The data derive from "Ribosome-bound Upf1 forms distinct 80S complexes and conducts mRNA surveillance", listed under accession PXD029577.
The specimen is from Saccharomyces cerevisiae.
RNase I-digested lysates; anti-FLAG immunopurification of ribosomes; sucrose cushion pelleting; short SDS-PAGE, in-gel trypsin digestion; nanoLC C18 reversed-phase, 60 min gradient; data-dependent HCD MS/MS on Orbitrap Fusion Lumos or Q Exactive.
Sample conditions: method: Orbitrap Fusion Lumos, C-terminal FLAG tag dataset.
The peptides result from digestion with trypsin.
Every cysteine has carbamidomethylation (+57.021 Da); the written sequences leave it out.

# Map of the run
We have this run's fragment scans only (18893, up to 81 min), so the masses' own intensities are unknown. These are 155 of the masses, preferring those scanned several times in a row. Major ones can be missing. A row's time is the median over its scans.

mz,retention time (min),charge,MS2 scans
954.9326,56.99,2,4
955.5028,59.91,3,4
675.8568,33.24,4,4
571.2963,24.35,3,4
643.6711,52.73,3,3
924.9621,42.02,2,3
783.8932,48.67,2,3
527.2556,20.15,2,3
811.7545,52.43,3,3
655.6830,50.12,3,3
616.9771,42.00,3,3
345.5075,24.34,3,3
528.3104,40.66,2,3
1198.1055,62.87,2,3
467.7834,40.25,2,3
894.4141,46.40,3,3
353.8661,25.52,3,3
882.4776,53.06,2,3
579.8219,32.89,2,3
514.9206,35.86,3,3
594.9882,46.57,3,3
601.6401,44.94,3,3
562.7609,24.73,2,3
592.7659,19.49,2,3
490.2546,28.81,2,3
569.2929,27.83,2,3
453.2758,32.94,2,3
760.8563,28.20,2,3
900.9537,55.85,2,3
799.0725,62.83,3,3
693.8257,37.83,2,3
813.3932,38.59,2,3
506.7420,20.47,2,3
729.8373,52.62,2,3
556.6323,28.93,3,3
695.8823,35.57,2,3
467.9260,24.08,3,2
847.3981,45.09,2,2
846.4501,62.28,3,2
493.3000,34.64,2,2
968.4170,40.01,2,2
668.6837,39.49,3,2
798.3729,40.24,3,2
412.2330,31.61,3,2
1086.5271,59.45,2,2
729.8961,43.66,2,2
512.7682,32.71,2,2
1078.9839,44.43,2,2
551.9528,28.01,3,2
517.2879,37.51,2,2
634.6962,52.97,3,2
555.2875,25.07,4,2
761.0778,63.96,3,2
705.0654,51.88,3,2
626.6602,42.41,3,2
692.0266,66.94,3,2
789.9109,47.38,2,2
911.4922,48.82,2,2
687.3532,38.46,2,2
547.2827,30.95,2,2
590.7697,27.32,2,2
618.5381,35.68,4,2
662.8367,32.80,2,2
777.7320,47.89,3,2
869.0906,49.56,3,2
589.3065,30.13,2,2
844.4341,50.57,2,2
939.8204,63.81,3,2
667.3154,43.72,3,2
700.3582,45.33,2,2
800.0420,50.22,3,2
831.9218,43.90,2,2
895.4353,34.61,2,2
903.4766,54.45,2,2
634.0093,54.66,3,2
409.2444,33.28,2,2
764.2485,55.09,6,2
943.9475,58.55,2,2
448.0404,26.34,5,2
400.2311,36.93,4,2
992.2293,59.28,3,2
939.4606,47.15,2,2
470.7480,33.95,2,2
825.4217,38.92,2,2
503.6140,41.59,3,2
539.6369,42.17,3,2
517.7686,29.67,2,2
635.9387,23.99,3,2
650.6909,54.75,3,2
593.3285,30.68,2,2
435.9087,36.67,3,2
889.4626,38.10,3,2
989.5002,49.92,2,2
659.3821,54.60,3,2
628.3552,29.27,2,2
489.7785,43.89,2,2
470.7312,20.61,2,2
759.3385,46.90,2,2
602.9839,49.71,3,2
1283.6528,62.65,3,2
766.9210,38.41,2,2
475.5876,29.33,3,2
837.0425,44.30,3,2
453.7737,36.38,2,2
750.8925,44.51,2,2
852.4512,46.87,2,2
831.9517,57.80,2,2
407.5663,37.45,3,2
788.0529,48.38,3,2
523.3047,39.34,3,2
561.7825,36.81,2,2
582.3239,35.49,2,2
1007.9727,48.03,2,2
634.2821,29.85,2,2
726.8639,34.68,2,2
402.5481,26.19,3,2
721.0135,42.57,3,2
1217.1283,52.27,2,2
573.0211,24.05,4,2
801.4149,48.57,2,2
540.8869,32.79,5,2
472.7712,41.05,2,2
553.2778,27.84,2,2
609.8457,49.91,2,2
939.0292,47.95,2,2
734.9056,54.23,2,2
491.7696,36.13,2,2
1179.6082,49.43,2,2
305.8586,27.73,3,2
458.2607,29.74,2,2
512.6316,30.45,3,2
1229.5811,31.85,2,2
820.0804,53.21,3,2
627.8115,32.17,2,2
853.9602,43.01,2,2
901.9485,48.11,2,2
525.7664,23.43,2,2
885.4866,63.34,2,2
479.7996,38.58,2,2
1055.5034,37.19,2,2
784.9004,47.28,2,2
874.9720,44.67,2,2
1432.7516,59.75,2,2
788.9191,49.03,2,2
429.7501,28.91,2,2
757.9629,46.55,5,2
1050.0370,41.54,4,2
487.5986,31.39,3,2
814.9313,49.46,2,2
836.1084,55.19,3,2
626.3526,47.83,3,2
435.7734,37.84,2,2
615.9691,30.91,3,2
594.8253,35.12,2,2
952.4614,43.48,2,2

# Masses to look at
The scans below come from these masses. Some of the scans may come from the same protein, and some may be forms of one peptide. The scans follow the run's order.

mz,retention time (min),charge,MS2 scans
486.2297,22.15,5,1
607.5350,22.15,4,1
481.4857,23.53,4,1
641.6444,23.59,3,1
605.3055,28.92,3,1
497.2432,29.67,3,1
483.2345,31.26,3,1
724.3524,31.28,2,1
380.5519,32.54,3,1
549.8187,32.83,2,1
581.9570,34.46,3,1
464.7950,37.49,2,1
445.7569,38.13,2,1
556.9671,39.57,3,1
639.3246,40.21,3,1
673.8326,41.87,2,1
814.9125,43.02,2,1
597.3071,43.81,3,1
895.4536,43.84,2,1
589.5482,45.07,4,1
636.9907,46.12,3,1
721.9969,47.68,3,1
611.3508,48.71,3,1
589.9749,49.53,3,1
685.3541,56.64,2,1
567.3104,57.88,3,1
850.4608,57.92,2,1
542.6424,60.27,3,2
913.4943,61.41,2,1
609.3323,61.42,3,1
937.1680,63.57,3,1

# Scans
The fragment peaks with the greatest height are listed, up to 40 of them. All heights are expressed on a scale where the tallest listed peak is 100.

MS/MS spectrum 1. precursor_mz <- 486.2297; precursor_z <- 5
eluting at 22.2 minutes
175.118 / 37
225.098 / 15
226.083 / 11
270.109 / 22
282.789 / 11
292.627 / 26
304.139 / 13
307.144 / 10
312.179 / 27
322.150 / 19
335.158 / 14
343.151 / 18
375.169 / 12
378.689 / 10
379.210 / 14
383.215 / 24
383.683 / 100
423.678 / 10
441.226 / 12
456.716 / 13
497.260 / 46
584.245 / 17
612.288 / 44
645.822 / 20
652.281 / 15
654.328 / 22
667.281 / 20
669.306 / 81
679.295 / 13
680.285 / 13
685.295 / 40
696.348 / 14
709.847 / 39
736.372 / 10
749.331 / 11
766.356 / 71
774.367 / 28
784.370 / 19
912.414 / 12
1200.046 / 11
Leading candidate: PSHFDTVQLHAGQENPGDNAHR
Confidence: confident
Next best: none found
Marked peaks: y1 (175.118); int(SH) (225.098); int(PGD) (270.109); b5++ (292.627); b3-H2O (304.139); y2 (312.179); b3 (322.150); y6++ (335.158); b6++ (343.151); y7-NH3++ (375.169); int(QLH) (379.210); y3 (383.215); y7++ (383.683); b8++ (456.716); y4 (497.260); b5 (584.245); y5 (612.288); b12++ (645.822); y6-NH3 (652.281); b6-H2O (667.281); y6 (669.306); b6 (685.295); b13++ (709.847); y7-NH3 (749.331); y7 (766.356); b14++ (774.367); b7 (784.370); b8 (912.414)

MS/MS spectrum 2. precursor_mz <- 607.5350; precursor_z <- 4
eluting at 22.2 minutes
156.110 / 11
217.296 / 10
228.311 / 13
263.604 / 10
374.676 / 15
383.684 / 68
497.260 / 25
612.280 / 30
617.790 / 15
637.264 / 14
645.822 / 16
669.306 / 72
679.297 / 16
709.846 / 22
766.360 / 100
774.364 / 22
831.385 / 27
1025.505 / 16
The same neutral mass as scan 1, in a different charge state and at about the same time. The peaks in common include scan 1's b12++, b13++, b14++, y4, y5, y6, y7 and y7++.
Leading candidate: PSHFDTVQLHAGQENPGDNAHR
Confidence: fairly confident
Next best: none found
Marked peaks: y7-H2O++ (374.676); y7++ (383.684); y4 (497.260); y5 (612.280); b12++ (645.822); y6 (669.306); b13++ (709.846); y7 (766.360); b14++ (774.364); b15++ (831.385); b9 (1025.505)

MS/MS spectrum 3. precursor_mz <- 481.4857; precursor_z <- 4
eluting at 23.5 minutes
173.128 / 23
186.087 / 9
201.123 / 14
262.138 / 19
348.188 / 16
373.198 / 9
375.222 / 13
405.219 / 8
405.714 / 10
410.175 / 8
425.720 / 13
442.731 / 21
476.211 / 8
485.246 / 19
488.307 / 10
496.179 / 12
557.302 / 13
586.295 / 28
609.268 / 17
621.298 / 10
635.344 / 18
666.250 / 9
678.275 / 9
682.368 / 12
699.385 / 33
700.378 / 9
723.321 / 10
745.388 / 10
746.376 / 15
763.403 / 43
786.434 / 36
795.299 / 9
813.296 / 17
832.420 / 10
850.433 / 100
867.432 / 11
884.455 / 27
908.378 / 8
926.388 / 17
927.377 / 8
Leading candidate: IGDHGESTELGQITHSNK
Confidence: fairly confident
Next best: none found
Marked peaks: y3 (348.188); y7-H2O++ (405.219); y7-NH3++ (405.714); y8++ (442.731); y4 (485.246); y5 (586.295); b6 (609.268); b7-H2O (678.275); y6 (699.385); y8-NH3 (867.432); y8 (884.455); b9-H2O (908.378); b9 (926.388)
Another precursor seems to contribute: LSQM[+15.9949]ILDK/2 at m/z 482.26, with b2 (201.123); y2 (262.138); y3 (375.222); y4 (488.307); y5 (635.344); y6 (763.403); y7 (850.433)

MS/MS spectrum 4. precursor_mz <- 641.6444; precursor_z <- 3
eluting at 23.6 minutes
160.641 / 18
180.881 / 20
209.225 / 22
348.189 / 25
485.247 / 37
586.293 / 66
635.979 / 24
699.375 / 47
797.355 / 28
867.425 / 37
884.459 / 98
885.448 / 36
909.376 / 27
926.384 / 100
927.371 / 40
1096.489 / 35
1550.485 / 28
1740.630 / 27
The same neutral mass as scan 3, in a different charge state and at about the same time. Shared peaks include scan 3's b9, y3, y4, y5, y6 and y8.
Leading candidate: IGDHGESTELGQITHSNK
Confidence: fairly confident
Next best: none found
Marked peaks: y3 (348.189); y4 (485.247); y5 (586.293); y6 (699.375); y8-NH3 (867.425); y8 (884.459); b9 (926.384); b11 (1096.489)

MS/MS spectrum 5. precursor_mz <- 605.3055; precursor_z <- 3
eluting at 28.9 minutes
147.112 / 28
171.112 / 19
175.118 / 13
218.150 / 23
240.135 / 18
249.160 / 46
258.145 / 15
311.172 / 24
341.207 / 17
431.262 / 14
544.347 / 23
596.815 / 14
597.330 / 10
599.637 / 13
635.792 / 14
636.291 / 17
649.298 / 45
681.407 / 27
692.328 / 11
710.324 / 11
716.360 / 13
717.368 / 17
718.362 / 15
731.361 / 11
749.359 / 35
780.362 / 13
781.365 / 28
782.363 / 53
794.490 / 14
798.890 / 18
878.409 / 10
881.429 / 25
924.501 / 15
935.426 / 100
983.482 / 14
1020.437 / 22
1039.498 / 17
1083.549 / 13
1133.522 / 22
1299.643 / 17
Leading candidate: KGESLSECELHLNVAK
Confidence: confident
Next best: none found
Marked peaks: y1 (147.112); y2 (218.150); b5++ (258.145); y6++ (341.207); y4 (431.262); y5 (544.347); precursor-NH3+++ (599.637); b11++ (635.792); b11++ 13C (636.291); y6 (681.407); b12++ (692.328); b7 (731.361); b13++ (749.359); y7 (794.490); b14++ (798.890); b9 (1020.437); y9 (1083.549); b10 (1133.522); y11 (1299.643)

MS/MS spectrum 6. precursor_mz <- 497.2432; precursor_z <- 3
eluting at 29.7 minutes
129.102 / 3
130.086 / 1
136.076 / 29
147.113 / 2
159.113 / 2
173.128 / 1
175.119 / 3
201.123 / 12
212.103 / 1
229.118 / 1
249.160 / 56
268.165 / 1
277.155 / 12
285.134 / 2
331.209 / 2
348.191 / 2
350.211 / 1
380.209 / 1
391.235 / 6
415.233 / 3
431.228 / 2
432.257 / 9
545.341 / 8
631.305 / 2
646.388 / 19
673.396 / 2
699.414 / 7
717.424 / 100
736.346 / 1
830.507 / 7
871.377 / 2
Leading candidate: DLPNADKETDPFK
Confidence: fairly confident
Next best: none found
Marked peaks: y1-H2O (129.102); y1-NH3 (130.086); y1 (147.113); a2 (201.123); b2 (229.118); y2-NH3 (277.155); y3 (391.235); y11++ (631.305); y6 (736.346)

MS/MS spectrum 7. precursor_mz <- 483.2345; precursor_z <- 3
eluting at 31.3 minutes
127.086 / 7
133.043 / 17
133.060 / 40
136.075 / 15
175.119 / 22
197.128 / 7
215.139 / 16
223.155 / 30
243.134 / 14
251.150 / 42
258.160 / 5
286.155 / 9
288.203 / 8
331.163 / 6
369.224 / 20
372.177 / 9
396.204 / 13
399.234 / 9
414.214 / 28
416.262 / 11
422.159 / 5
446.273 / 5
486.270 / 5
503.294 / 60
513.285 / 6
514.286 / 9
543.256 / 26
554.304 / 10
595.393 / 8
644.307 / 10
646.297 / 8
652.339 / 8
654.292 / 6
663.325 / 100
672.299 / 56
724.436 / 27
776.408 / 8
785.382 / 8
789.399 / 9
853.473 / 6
Leading candidate: HIYEEICSQLR
Confidence: fairly confident
Next best: none found
Marked peaks: Imm-C(cam) (133.043); Imm-Y (136.075); y1 (175.119); a2 (223.155); b2 (251.150); y2 (288.203); b3-H2O (396.204); y3-NH3 (399.234); b3 (414.214); y3 (416.262); int(YEE) (422.159); y4-NH3 (486.270); y4 (503.294); b4 (543.256); a5 (644.307); y5-NH3 (646.297); b5-H2O (654.292); y5 (663.325); b5 (672.299); y6 (776.408); b6 (785.382)
Another precursor seems to contribute: LEEILPPR/2 at m/z 483.79, with b2 (243.134); y3 (369.224); b3 (372.177); y5 (595.393); y6 (724.436); y7 (853.473)

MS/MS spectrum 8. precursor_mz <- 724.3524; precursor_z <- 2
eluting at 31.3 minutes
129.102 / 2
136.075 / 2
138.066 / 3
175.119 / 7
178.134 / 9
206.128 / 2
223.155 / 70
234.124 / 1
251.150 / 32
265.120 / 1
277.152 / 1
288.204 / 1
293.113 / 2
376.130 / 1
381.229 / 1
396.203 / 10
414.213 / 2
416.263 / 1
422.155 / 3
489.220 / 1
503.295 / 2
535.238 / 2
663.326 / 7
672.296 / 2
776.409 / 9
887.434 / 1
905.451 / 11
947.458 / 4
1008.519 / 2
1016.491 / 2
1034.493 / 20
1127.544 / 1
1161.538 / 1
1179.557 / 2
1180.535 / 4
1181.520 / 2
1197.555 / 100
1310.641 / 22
The same neutral mass as scan 7, in a different charge state and at about the same time. Recurring here: that scan's b3, b5, y1, y2, y3, y4, y5 and y6.
Leading candidate: HIYEEICSQLR
Confidence: confident
Next best: none found
Marked peaks: Imm-Y (136.075); y1 (175.119); a2 (223.155); b2 (251.150); int(YE-CO) (265.120); int(IY) (277.152); y2 (288.204); int(YE) (293.113); int(CSQ) (376.130); b3-H2O (396.203); b3 (414.213); y3 (416.263); int(YEE) (422.155); y4 (503.295); int(IYEE) (535.238); y5 (663.326); b5 (672.296); y6 (776.409); y7-H2O (887.434); y7 (905.451); y8-H2O (1016.491); y8 (1034.493); y9-H2O (1179.557); y9-NH3 (1180.535); y9 (1197.555); y10 (1310.641)

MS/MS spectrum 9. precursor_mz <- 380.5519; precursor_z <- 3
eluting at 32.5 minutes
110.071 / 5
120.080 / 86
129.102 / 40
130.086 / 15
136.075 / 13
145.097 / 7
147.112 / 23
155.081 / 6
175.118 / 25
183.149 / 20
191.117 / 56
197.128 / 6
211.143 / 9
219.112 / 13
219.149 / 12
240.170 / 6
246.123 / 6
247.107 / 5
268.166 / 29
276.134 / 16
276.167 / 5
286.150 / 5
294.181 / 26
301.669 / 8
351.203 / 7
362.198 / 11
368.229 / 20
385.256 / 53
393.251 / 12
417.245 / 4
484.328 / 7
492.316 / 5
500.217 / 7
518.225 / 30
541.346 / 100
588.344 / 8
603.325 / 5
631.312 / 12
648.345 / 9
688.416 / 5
Leading candidate: QYKDLVVFK
Confidence: confident
Next best: none found
Marked peaks: Imm-F (120.080); y1-H2O (129.102); y1-NH3 (130.086); Imm-Y (136.075); y1 (147.112); y3++ (197.128); y2 (294.181); y3 (393.251); y4 (492.316); b4-NH3 (518.225); b5-NH3 (631.312); b5 (648.345)

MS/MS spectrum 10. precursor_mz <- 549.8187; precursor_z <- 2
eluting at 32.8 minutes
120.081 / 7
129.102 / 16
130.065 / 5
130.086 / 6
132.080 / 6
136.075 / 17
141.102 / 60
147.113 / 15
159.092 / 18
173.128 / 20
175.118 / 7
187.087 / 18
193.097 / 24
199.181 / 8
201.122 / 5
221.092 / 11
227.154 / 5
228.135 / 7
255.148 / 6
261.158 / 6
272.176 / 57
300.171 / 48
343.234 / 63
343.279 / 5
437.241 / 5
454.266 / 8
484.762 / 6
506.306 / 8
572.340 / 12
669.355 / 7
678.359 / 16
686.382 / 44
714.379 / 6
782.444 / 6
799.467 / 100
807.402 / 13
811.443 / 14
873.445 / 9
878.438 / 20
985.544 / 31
Leading candidate: IWINTQPVK
Confidence: confident
Next best: none found
Marked peaks: y1-H2O (129.102); y1-NH3 (130.086); y1 (147.113); Imm-W (159.092); int(IN) (228.135); a2 (272.176); b2 (300.171); y3 (343.234); y4-NH3 (454.266); y8-NH3++ (484.762); y5 (572.340); y6-NH3 (669.355); y6 (686.382); y7-NH3 (782.444); y7 (799.467); y8 (985.544)

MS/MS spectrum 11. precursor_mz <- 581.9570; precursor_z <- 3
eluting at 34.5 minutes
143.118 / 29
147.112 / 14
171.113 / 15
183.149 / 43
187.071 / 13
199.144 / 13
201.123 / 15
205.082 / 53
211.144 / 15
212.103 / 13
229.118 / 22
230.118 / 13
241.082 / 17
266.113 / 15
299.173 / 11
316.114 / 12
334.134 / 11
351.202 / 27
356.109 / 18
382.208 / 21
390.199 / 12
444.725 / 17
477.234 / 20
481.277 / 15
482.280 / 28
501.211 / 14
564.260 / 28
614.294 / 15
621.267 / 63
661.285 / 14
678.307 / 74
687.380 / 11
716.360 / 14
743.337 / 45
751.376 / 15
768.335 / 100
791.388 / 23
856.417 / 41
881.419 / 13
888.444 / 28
Leading candidate: FSHELELPINSSGGEK
Confidence: confident
Next best: none found
Marked peaks: y1 (147.112); y4 (390.199); y9++ (444.725); y5 (477.234); b4 (501.211); y6 (564.260); b5 (614.294); y7-NH3 (661.285); y7 (678.307); b6 (743.337); y8 (791.388); b7 (856.417); y9 (888.444)

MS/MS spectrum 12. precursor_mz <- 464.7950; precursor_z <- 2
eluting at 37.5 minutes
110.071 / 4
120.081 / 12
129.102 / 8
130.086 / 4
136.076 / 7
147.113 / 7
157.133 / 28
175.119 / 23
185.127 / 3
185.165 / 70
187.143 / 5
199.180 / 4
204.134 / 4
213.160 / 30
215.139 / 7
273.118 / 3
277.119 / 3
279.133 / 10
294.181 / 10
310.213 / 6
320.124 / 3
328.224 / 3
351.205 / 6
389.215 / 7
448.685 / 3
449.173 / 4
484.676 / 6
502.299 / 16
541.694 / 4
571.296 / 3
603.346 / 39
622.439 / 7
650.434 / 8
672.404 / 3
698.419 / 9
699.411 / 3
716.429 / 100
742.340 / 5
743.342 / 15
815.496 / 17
Leading candidate: IVLTLVDR
Confidence: confident
Next best: none found
Marked peaks: y1 (175.119); a2 (185.165); int(LT-CO) (187.143); b2 (213.160); int(LT) (215.139); y2-NH3 (273.118); int(LTL-H2O) (310.213); int(LTL) (328.224); y3 (389.215); y4 (502.299); y5 (603.346); y6-H2O (698.419); y6 (716.429); y7 (815.496)

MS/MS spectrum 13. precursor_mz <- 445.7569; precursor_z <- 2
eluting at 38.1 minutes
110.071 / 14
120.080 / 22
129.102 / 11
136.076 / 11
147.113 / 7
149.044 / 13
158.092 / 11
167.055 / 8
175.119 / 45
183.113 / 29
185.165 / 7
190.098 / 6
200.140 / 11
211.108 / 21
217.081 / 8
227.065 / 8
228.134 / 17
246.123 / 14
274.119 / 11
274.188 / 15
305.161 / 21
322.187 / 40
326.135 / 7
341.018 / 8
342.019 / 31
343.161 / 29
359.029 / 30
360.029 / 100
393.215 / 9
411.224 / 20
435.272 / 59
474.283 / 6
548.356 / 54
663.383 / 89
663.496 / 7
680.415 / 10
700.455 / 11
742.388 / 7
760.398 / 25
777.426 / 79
Leading candidate: LNDLIFR
Confidence: confident
Next best: none found
Marked peaks: Imm-F (120.080); y1-NH3 (158.092); y1 (175.119); a2 (200.140); b2-NH3 (211.108); b2 (228.134); y2-NH3 (305.161); y2 (322.187); b3-NH3 (326.135); b3 (343.161); y3 (435.272); y4 (548.356); y5 (663.383); y6-NH3 (760.398); y6 (777.426)

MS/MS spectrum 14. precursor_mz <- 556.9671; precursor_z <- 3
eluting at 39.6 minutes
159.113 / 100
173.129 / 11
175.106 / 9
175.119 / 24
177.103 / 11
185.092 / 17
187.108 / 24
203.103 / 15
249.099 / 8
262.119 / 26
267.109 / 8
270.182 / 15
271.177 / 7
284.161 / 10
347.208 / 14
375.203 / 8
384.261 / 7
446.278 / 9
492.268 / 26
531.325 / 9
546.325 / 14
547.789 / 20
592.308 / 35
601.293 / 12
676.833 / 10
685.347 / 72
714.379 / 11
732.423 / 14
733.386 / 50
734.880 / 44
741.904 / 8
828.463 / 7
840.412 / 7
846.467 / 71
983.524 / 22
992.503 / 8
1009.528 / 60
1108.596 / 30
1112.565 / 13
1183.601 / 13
Leading candidate: SVGFGLVYNSVAEAKK
Confidence: fairly confident
Next best: none found
Marked peaks: a2 (159.113); b2 (187.108); int(GFG) (262.119); int(GLV) (270.182); int(GFGL) (375.203); y5 (546.325); y7 (732.423); y14-NH3++ (733.386); y14++ (741.904); y8-H2O (828.463); y8 (846.467); y9-NH3 (992.503); y9 (1009.528); y10 (1108.596)

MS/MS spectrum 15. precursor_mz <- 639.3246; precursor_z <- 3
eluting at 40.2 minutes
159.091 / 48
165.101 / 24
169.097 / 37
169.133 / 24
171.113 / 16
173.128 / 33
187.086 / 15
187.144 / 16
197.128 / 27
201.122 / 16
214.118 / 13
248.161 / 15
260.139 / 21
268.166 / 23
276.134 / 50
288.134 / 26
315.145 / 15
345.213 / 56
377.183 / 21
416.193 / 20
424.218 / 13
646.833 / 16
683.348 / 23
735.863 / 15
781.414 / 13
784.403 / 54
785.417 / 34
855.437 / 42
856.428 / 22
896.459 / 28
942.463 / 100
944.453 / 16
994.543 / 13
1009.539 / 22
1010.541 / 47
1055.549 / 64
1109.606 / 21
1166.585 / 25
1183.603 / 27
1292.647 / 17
Leading candidate: GIFQTWQLSATNSHPTK
Confidence: confident
Next best: none found
Marked peaks: Imm-W (159.091); b2 (171.113); int(LS-CO) (173.128); int(LS) (201.122); y2 (248.161); int(TW-CO) (260.139); int(FQ) (276.134); int(TW) (288.134); int(WQ) (315.145); y3 (345.213); int(FQT) (377.183); int(QTW) (416.193); y6 (683.348); y13++ (735.863); y7 (784.403); y8 (855.437); y9 (942.463); y10 (1055.549); y11-NH3 (1166.585); y11 (1183.603)

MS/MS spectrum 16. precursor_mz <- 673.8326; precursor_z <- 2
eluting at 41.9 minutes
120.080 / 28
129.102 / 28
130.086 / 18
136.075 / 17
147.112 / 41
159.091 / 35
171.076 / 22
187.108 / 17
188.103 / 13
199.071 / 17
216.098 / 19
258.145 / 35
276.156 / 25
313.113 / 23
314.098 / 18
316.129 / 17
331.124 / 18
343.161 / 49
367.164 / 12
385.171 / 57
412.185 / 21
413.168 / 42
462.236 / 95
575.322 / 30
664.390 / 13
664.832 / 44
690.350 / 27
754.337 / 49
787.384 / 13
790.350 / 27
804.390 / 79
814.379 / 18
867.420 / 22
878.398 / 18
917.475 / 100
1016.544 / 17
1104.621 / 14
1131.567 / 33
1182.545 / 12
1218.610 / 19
Leading candidate: QSDVLNDIWEK
Confidence: confident
Next best: none found
Marked peaks: y1-H2O (129.102); y1-NH3 (130.086); y1 (147.112); Imm-W (159.091); a2 (188.103); b2-NH3 (199.071); b2 (216.098); y2-H2O (258.145); y2 (276.156); b3-H2O (313.113); b3-NH3 (314.098); int(WE) (316.129); b3 (331.124); int(LND) (343.161); b4-H2O (412.185); b4-NH3 (413.168); y3 (462.236); y4 (575.322); precursor-H2O++ (664.832); y5 (690.350); b7-H2O (754.337); y6 (804.390); b8-H2O (867.420); y7 (917.475); y8 (1016.544); y9 (1131.567); b10-H2O (1182.545); y10 (1218.610)

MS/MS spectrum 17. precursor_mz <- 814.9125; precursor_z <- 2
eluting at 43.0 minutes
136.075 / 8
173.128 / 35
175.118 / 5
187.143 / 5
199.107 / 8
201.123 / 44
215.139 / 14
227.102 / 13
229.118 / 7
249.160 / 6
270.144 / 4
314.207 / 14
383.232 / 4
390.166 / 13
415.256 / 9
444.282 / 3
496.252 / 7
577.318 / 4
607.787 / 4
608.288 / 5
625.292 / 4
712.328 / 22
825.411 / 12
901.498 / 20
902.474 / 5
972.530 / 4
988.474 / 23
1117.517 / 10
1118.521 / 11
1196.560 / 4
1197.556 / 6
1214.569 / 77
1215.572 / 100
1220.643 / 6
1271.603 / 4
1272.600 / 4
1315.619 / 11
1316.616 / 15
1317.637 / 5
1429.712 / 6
Leading candidate: SLLTPEYISETYGR
Confidence: confident
Next best: none found
Marked peaks: Imm-Y (136.075); a2 (173.128); y1 (175.118); int(LT-CO) (187.143); int(TP) (199.107); b2 (201.123); int(LT) (215.139); int(PE) (227.102); b3 (314.207); int(PEY) (390.166); b4 (415.256); y4 (496.252); y10++ (607.787); y10++ 13C (608.288); y5 (625.292); y6 (712.328); y7 (825.411); y8 (988.474); y9 (1117.517); y9 13C (1118.521); y10-H2O (1196.560); y10 (1214.569); y10 13C (1215.572); y11 (1315.619); y11 13C (1316.616)

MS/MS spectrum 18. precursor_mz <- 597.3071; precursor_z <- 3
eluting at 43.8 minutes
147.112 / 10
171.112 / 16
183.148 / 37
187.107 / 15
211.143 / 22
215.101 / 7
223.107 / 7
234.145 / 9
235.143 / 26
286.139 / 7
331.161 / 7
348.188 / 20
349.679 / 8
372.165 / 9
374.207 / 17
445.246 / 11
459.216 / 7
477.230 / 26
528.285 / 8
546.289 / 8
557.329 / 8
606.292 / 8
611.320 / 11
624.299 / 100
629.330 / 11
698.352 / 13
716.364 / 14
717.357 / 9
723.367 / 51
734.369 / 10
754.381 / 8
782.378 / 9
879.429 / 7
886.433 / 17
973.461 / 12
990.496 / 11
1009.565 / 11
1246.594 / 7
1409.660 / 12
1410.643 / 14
Leading candidate: AVPIYATTSYVFENSK
Confidence: confident
Next best: none found
Marked peaks: y1 (147.112); b2 (171.112); int(PI-CO) (183.148); int(PI) (211.143); y2 (234.145); y3-NH3 (331.161); y3 (348.188); int(PIY) (374.207); int(PIYA) (445.246); y4-H2O (459.216); y4 (477.230); int(PIYAT) (546.289); y5-H2O (606.292); y5 (624.299); y6 (723.367); y7 (886.433); y8 (973.461); y11 (1246.594); y12 (1409.660)

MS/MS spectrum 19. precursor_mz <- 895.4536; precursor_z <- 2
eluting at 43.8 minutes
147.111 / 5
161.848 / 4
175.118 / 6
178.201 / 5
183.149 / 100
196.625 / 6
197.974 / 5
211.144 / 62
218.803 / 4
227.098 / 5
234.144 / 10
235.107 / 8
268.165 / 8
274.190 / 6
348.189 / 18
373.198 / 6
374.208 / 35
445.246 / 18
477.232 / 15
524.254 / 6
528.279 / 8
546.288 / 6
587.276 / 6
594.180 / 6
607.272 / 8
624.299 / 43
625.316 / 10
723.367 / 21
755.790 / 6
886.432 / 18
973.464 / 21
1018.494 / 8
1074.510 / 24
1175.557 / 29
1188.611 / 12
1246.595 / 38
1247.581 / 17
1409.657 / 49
Same neutral mass as scan 18, at another charge and at about the same time. The peaks in common include that scan's y3, y4, y5, y6, y7, y8, y11 and y12.
Leading candidate: AVPIYATTSYVFENSK
Confidence: confident
Next best: none found
Marked peaks: y1 (147.111); int(PI-CO) (183.149); int(PI) (211.144); y2 (234.144); int(YA) (235.107); b3 (268.165); y3 (348.189); int(PIY) (374.208); int(PIYA) (445.246); y4 (477.232); int(PIYAT) (546.288); y5-NH3 (607.272); y5 (624.299); y6 (723.367); y7 (886.432); y8 (973.464); y9 (1074.510); y10 (1175.557); y11 (1246.595); y12 (1409.657)

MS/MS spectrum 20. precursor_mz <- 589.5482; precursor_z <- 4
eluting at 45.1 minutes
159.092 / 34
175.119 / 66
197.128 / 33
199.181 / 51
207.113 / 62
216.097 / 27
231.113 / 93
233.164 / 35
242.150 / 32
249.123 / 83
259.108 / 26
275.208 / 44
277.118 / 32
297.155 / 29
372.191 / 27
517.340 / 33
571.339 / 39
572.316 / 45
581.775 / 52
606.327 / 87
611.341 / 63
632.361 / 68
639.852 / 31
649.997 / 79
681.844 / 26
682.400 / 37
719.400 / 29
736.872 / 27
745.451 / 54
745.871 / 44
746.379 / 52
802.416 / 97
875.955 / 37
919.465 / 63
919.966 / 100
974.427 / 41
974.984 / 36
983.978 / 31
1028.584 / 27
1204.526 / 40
Leading candidate: EFIQSFIERDDTELDELKK
Confidence: confident
Next best: none found
Marked peaks: a2 (249.123); b2-H2O (259.108); y2 (275.208); b2 (277.118); b3-H2O (372.191); y4 (517.340); y5 (632.361); y12-H2O++ (736.872); y6 (745.451); y12++ (745.871); y12++ 13C (746.379); y13++ (802.416); y14++ (875.955); y15++ (919.465); y15++ 13C (919.966); y16-NH3++ (974.984)

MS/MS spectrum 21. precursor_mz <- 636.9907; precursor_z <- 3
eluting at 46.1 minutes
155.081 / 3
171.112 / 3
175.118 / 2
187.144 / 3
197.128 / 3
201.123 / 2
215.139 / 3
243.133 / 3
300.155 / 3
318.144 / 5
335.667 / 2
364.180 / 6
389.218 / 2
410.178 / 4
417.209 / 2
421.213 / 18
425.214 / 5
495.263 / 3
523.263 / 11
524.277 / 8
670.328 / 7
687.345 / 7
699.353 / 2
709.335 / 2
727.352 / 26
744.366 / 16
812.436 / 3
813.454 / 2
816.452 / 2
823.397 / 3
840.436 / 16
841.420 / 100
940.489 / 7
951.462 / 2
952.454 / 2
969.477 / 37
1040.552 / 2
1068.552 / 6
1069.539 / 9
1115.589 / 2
Leading candidate: HGSQLFGLEVPGYVYSR
Confidence: confident
Next best: none found
Marked peaks: int(PG) (155.081); int(GL) (171.112); y1 (175.118); int(VP) (197.128); int(LE-CO) (215.139); int(LE) (243.133); int(GLE) (300.155); int(PGY) (318.144); b6++ (335.667); b7++ (364.180); int(QLF) (389.218); b4 (410.178); y7++ (421.213); y3 (425.214); b5 (523.263); y4 (524.277); b6 (670.328); y5 (687.345); a7 (699.353); b7-H2O (709.335); b7 (727.352); y6 (744.366); a8 (812.436); b8 (840.436); y7 (841.420); y8 (940.489); b9-H2O (951.462); b9-NH3 (952.454); b9 (969.477); a10 (1040.552); b10 (1068.552); y9 (1069.539)

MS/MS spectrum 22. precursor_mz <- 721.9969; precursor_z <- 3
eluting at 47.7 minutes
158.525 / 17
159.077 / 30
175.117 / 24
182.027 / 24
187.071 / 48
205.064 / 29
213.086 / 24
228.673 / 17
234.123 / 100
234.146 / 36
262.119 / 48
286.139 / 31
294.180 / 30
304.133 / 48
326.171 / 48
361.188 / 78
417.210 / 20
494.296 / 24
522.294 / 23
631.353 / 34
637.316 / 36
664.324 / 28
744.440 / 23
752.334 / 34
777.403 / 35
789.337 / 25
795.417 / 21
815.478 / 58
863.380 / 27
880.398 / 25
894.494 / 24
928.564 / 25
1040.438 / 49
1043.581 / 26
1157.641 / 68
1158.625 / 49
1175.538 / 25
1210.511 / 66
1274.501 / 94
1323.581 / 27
Leading candidate: NFVVGM[+15.9949]IISM[+15.9949]CQDDEVFK
Confidence: confident
Next best: none found
Marked peaks: int(GM[+15.9949]) (205.064); a2 (234.123); b2 (262.119); y2 (294.180); int(VGM[+15.9949]) (304.133); b3 (361.188); y4 (522.294); y5 (637.316); b6 (664.324); y6 (752.334); b7 (777.403); y7-NH3 (863.380); y7 (880.398); y8 (1040.438); y10-CH4SO (1210.511); y10 (1274.501); y11-CH4SO (1323.581)

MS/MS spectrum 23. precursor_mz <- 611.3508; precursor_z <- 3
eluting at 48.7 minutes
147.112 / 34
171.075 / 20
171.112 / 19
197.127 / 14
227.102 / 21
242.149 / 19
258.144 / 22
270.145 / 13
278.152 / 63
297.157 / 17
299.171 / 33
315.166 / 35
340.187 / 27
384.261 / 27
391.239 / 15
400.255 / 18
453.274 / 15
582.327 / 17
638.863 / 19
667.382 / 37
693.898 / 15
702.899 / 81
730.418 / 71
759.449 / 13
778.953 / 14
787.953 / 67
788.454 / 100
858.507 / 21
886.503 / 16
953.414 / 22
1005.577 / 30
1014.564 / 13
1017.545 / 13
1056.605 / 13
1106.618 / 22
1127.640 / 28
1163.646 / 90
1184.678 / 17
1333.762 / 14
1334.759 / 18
Leading candidate: SGIGIAGIGTFKPELIMK
Confidence: confident
Next best: none found
Marked peaks: y1 (147.112); int(GI) (171.112); int(PE) (227.102); int(GIA) (242.149); b3 (258.144); y2 (278.152); b4-H2O (297.157); int(GIAG) (299.171); b4 (315.166); int(PEL) (340.187); y3 (391.239); int(PELI) (453.274); y10++ (582.327); y11++ (638.863); y12++ (667.382); y13-H2O++ (693.898); y13++ (702.899); y6 (730.418); y14++ (759.449); y15-H2O++ (778.953); y15++ (787.953); y15++ 13C (788.454); y7 (858.507); y8 (1005.577); y9 (1106.618); y10 (1163.646); y12 (1333.762); y12 13C (1334.759)

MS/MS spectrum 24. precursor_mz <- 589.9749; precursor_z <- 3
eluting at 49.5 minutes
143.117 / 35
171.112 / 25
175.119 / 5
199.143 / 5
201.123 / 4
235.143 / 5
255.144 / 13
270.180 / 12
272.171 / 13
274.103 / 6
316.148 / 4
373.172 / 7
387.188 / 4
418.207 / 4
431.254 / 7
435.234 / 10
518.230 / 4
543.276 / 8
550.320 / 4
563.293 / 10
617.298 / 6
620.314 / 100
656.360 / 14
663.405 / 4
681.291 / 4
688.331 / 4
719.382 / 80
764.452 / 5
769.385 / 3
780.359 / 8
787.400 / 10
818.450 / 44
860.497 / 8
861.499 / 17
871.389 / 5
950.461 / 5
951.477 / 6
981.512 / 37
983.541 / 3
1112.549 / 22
Leading candidate: AVVASDIMYVVGQYPR
Confidence: confident
Next best: none found
Marked peaks: a2 (143.117); b2 (171.112); y1 (175.119); int(VV) (199.143); y2-NH3 (255.144); b3 (270.180); y2 (272.171); int(ASD) (274.103); int(SDI) (316.148); int(VASD) (373.172); int(ASDI) (387.188); y3-NH3 (418.207); y3 (435.234); b6 (543.276); y4 (563.293); y5 (620.314); b7 (656.360); y6 (719.382); b8-H2O (769.385); b8 (787.400); y7 (818.450); b9 (950.461); y8 (981.512); y9 (1112.549)

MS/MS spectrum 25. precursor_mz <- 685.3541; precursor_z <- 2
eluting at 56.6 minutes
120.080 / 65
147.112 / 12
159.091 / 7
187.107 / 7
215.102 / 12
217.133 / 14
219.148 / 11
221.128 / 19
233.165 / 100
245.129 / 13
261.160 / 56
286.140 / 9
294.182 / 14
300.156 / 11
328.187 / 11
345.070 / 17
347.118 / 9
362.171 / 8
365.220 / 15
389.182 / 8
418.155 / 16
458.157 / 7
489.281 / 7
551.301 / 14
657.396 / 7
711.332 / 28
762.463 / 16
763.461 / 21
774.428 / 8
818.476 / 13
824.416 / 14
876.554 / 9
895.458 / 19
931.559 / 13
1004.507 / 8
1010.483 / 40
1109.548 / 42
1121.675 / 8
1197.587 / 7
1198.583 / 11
Leading candidate: LFVDAICWAFK
Confidence: confident
Next best: none found
Marked peaks: Imm-F (120.080); y1 (147.112); Imm-W (159.091); int(VD-CO) (187.107); int(VD) (215.102); a2 (233.165); b2 (261.160); int(VDA) (286.140); y2 (294.182); int(DAI) (300.156); int(CW) (347.118); int(FVD) (362.171); y3 (365.220); int(CWA) (418.155); y4 (551.301); y5 (711.332); y6 (824.416); y7 (895.458); y8 (1010.483); y9 (1109.548)

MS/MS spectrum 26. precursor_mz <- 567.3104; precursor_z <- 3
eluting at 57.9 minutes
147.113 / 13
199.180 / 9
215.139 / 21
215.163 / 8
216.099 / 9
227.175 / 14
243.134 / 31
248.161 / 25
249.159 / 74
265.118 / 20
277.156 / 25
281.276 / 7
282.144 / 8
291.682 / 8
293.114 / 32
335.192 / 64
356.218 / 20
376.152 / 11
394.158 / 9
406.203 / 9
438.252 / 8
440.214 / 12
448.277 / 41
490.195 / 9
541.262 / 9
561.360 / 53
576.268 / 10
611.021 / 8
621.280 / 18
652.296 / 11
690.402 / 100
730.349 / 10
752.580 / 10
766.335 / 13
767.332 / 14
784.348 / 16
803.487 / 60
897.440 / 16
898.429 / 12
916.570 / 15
Leading candidate: YIYETNILELLSTK
Confidence: confident
Next best: none found
Marked peaks: y1 (147.113); int(IL-CO) (199.180); int(LE-CO) (215.139); int(TN) (216.099); int(IL) (227.175); int(LE) (243.134); y2 (248.161); a2 (249.159); int(YE-CO) (265.118); b2 (277.156); int(YE) (293.114); y3 (335.192); int(ILE) (356.218); int(YET-H2O) (376.152); int(YET) (394.158); b3 (440.214); y4 (448.277); y5 (561.360); b5-H2O (652.296); y6 (690.402); b6-H2O (766.335); b6-NH3 (767.332); b6 (784.348); y7 (803.487); b7 (897.440); y8 (916.570)

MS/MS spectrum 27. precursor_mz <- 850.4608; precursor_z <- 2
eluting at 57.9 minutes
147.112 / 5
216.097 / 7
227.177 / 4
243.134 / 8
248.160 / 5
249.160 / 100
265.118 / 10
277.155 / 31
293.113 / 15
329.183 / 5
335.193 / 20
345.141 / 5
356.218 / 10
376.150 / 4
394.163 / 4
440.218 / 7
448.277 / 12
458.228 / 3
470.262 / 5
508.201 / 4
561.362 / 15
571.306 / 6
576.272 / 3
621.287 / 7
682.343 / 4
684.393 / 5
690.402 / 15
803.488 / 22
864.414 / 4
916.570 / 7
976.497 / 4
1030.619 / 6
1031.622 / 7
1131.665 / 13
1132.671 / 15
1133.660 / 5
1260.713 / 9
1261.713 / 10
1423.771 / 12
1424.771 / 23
Same neutral mass as scan 26, in a different charge state and at about the same time. Shared peaks include that scan's y1, y2, y3, y4, y5, y6, y7 and y8.
Leading candidate: YIYETNILELLSTK
Confidence: confident
Next best: none found
Marked peaks: y1 (147.112); int(TN) (216.097); int(IL) (227.177); int(LE) (243.134); y2 (248.160); a2 (249.160); int(YE-CO) (265.118); b2 (277.155); int(YE) (293.113); int(TNI) (329.183); y3 (335.193); int(ETN) (345.141); int(ILE) (356.218); int(YET-H2O) (376.150); int(YET) (394.163); b3 (440.218); y4 (448.277); int(ETNI) (458.228); int(NILE) (470.262); int(YETN) (508.201); y5 (561.362); y6 (690.402); y7 (803.488); y8 (916.570); y9 (1030.619); y9 13C (1031.622); y10 (1131.665); y10 13C (1132.671); y11 (1260.713); y11 13C (1261.713); y12 (1423.771)

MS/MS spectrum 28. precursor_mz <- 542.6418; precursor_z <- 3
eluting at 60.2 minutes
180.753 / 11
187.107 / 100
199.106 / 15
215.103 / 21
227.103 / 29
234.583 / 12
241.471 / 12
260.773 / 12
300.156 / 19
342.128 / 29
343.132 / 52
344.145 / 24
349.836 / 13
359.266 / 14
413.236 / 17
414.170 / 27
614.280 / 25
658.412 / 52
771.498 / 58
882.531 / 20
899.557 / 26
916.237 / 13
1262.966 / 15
Leading candidate: DVEVNGLQIALDLVK
Confidence: confident
Next best: none found
Marked peaks: a2 (187.107); b2 (215.103); int(ALD) (300.156); b3 (344.145); y3 (359.266); b6 (614.280); y6 (658.412); y7 (771.498); y8-NH3 (882.531); y8 (899.557)

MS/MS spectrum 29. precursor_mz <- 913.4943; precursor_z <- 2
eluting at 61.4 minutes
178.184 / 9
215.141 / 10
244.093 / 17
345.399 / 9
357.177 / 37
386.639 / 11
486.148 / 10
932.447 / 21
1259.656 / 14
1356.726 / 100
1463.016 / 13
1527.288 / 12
Leading candidate: QDILPTILEQVIQCR
Confidence: fairly confident
Next best: none found
Marked peaks: b2 (244.093); b3 (357.177); y7 (932.447); y10 (1259.656); y11 (1356.726)

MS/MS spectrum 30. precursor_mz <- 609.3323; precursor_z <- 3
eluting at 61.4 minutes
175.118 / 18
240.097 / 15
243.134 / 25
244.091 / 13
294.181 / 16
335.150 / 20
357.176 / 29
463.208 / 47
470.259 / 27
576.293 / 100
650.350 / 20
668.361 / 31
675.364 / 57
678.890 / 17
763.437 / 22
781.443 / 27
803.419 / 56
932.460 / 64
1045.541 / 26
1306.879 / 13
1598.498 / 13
Same neutral mass as scan 29, in a different charge state and at about the same time. The peaks in common include scan 29's b2, b3 and y7.
Leading candidate: QDILPTILEQVIQCR
Confidence: confident
Next best: none found
Marked peaks: y1 (175.118); int(LE) (243.134); b2 (244.091); y2 (335.150); b3 (357.176); y3 (463.208); b4 (470.259); y4 (576.293); b6-H2O (650.350); b6 (668.361); y5 (675.364); b7-H2O (763.437); b7 (781.443); y6 (803.419); y7 (932.460); y8 (1045.541)

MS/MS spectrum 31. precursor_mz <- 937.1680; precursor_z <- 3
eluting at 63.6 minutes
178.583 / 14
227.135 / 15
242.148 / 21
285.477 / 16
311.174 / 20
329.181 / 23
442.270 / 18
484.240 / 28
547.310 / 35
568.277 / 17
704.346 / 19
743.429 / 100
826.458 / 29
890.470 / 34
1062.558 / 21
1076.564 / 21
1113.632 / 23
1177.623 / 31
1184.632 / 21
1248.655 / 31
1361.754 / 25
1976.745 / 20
Leading candidate: QTVLFFQNTLQQIATSVM[+15.9949]PVTADLK
Confidence: fairly confident
Next best: none found
Marked peaks: b3-H2O (311.174); b3 (329.181); b4 (442.270); int(PVTAD) (484.240); y5 (547.310); y7 (743.429); y8 (890.470); y10 (1076.564); y11 (1177.623); y21++ (1184.632); y12 (1248.655); y13 (1361.754)

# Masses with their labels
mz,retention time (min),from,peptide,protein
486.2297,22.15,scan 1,PSHFDTVQLHAGQENPGDNAHR,MET17
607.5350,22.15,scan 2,PSHFDTVQLHAGQENPGDNAHR,MET17
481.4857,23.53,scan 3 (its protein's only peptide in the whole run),IGDHGESTELGQITHSNK,YOS9 (rests on one peptide)
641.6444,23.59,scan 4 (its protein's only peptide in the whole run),IGDHGESTELGQITHSNK,YOS9 (rests on one peptide)
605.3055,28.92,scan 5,KGESLSECELHLNVAK,NUP133
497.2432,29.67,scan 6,DLPNADKETDPFK,MET17
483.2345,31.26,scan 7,HIYEEICSQLR,CRM1
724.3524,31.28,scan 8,HIYEEICSQLR,CRM1
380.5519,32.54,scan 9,QYKDLVVFK,CRM1
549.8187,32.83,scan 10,IWINTQPVK,NUP133
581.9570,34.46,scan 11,FSHELELPINSSGGEK,NUP133
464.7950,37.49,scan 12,IVLTLVDR,VPS35
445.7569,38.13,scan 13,LNDLIFR,NUP133
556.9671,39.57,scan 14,SVGFGLVYNSVAEAKK,RPS24A
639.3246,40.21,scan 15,GIFQTWQLSATNSHPTK,NUP133
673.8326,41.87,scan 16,QSDVLNDIWEK,NUP133
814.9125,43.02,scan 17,SLLTPEYISETYGR,NUP133
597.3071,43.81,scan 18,AVPIYATTSYVFENSK,MET17
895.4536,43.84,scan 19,AVPIYATTSYVFENSK,MET17
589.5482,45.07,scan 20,EFIQSFIERDDTELDELKK,TMA16
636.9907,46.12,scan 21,HGSQLFGLEVPGYVYSR,MET17
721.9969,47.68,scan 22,NFVVGM[+15.9949]IISM[+15.9949]CQDDEVFK,CRM1
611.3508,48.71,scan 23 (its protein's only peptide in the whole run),SGIGIAGIGTFKPELIMK,VMA11 (rests on one peptide)
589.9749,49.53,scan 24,AVVASDIMYVVGQYPR,CRM1
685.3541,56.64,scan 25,LFVDAICWAFK,CRM1
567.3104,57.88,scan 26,YIYETNILELLSTK,CRM1
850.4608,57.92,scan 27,YIYETNILELLSTK,CRM1
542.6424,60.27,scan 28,DVEVNGLQIALDLVK,CRM1
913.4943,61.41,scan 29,QDILPTILEQVIQCR,VPS35
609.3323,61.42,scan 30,QDILPTILEQVIQCR,VPS35
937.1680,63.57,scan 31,QTVLFFQNTLQQIATSVM[+15.9949]PVTADLK,CRM1

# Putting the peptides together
- Scans 1, 2, 6, 18, 19 and 21: 4 peptides of Homocysteine/cysteine synthase (MET17, P06106). These scans cover residues 2-23, 26-58 and 351-363 of its 444 residues.
- Scans 5, 10, 11, 13, 15, 16 and 17: 7 peptides of Nucleoporin NUP133 (NUP133, P36161). These scans cover residues 192-207, 290-306, 606-616, 758-766, 857-863, 913-928 and 1088-1101 of its 1157 residues.
- Scans 7, 8, 9, 22, 24, 25, 26, 27, 28 and 31: 8 peptides of Exportin-1 (CRM1, P30822). These scans cover residues 92-109, 228-241, 274-298, 418-428, 549-564, 884-894, 899-913 and 1021-1029 of its 1084 residues.
- Scans 12, 29 and 30: 2 peptides of Vacuolar protein sorting-associated protein 35 (VPS35, P34110). These scans cover residues 221-235 and 279-286 of its 944 residues.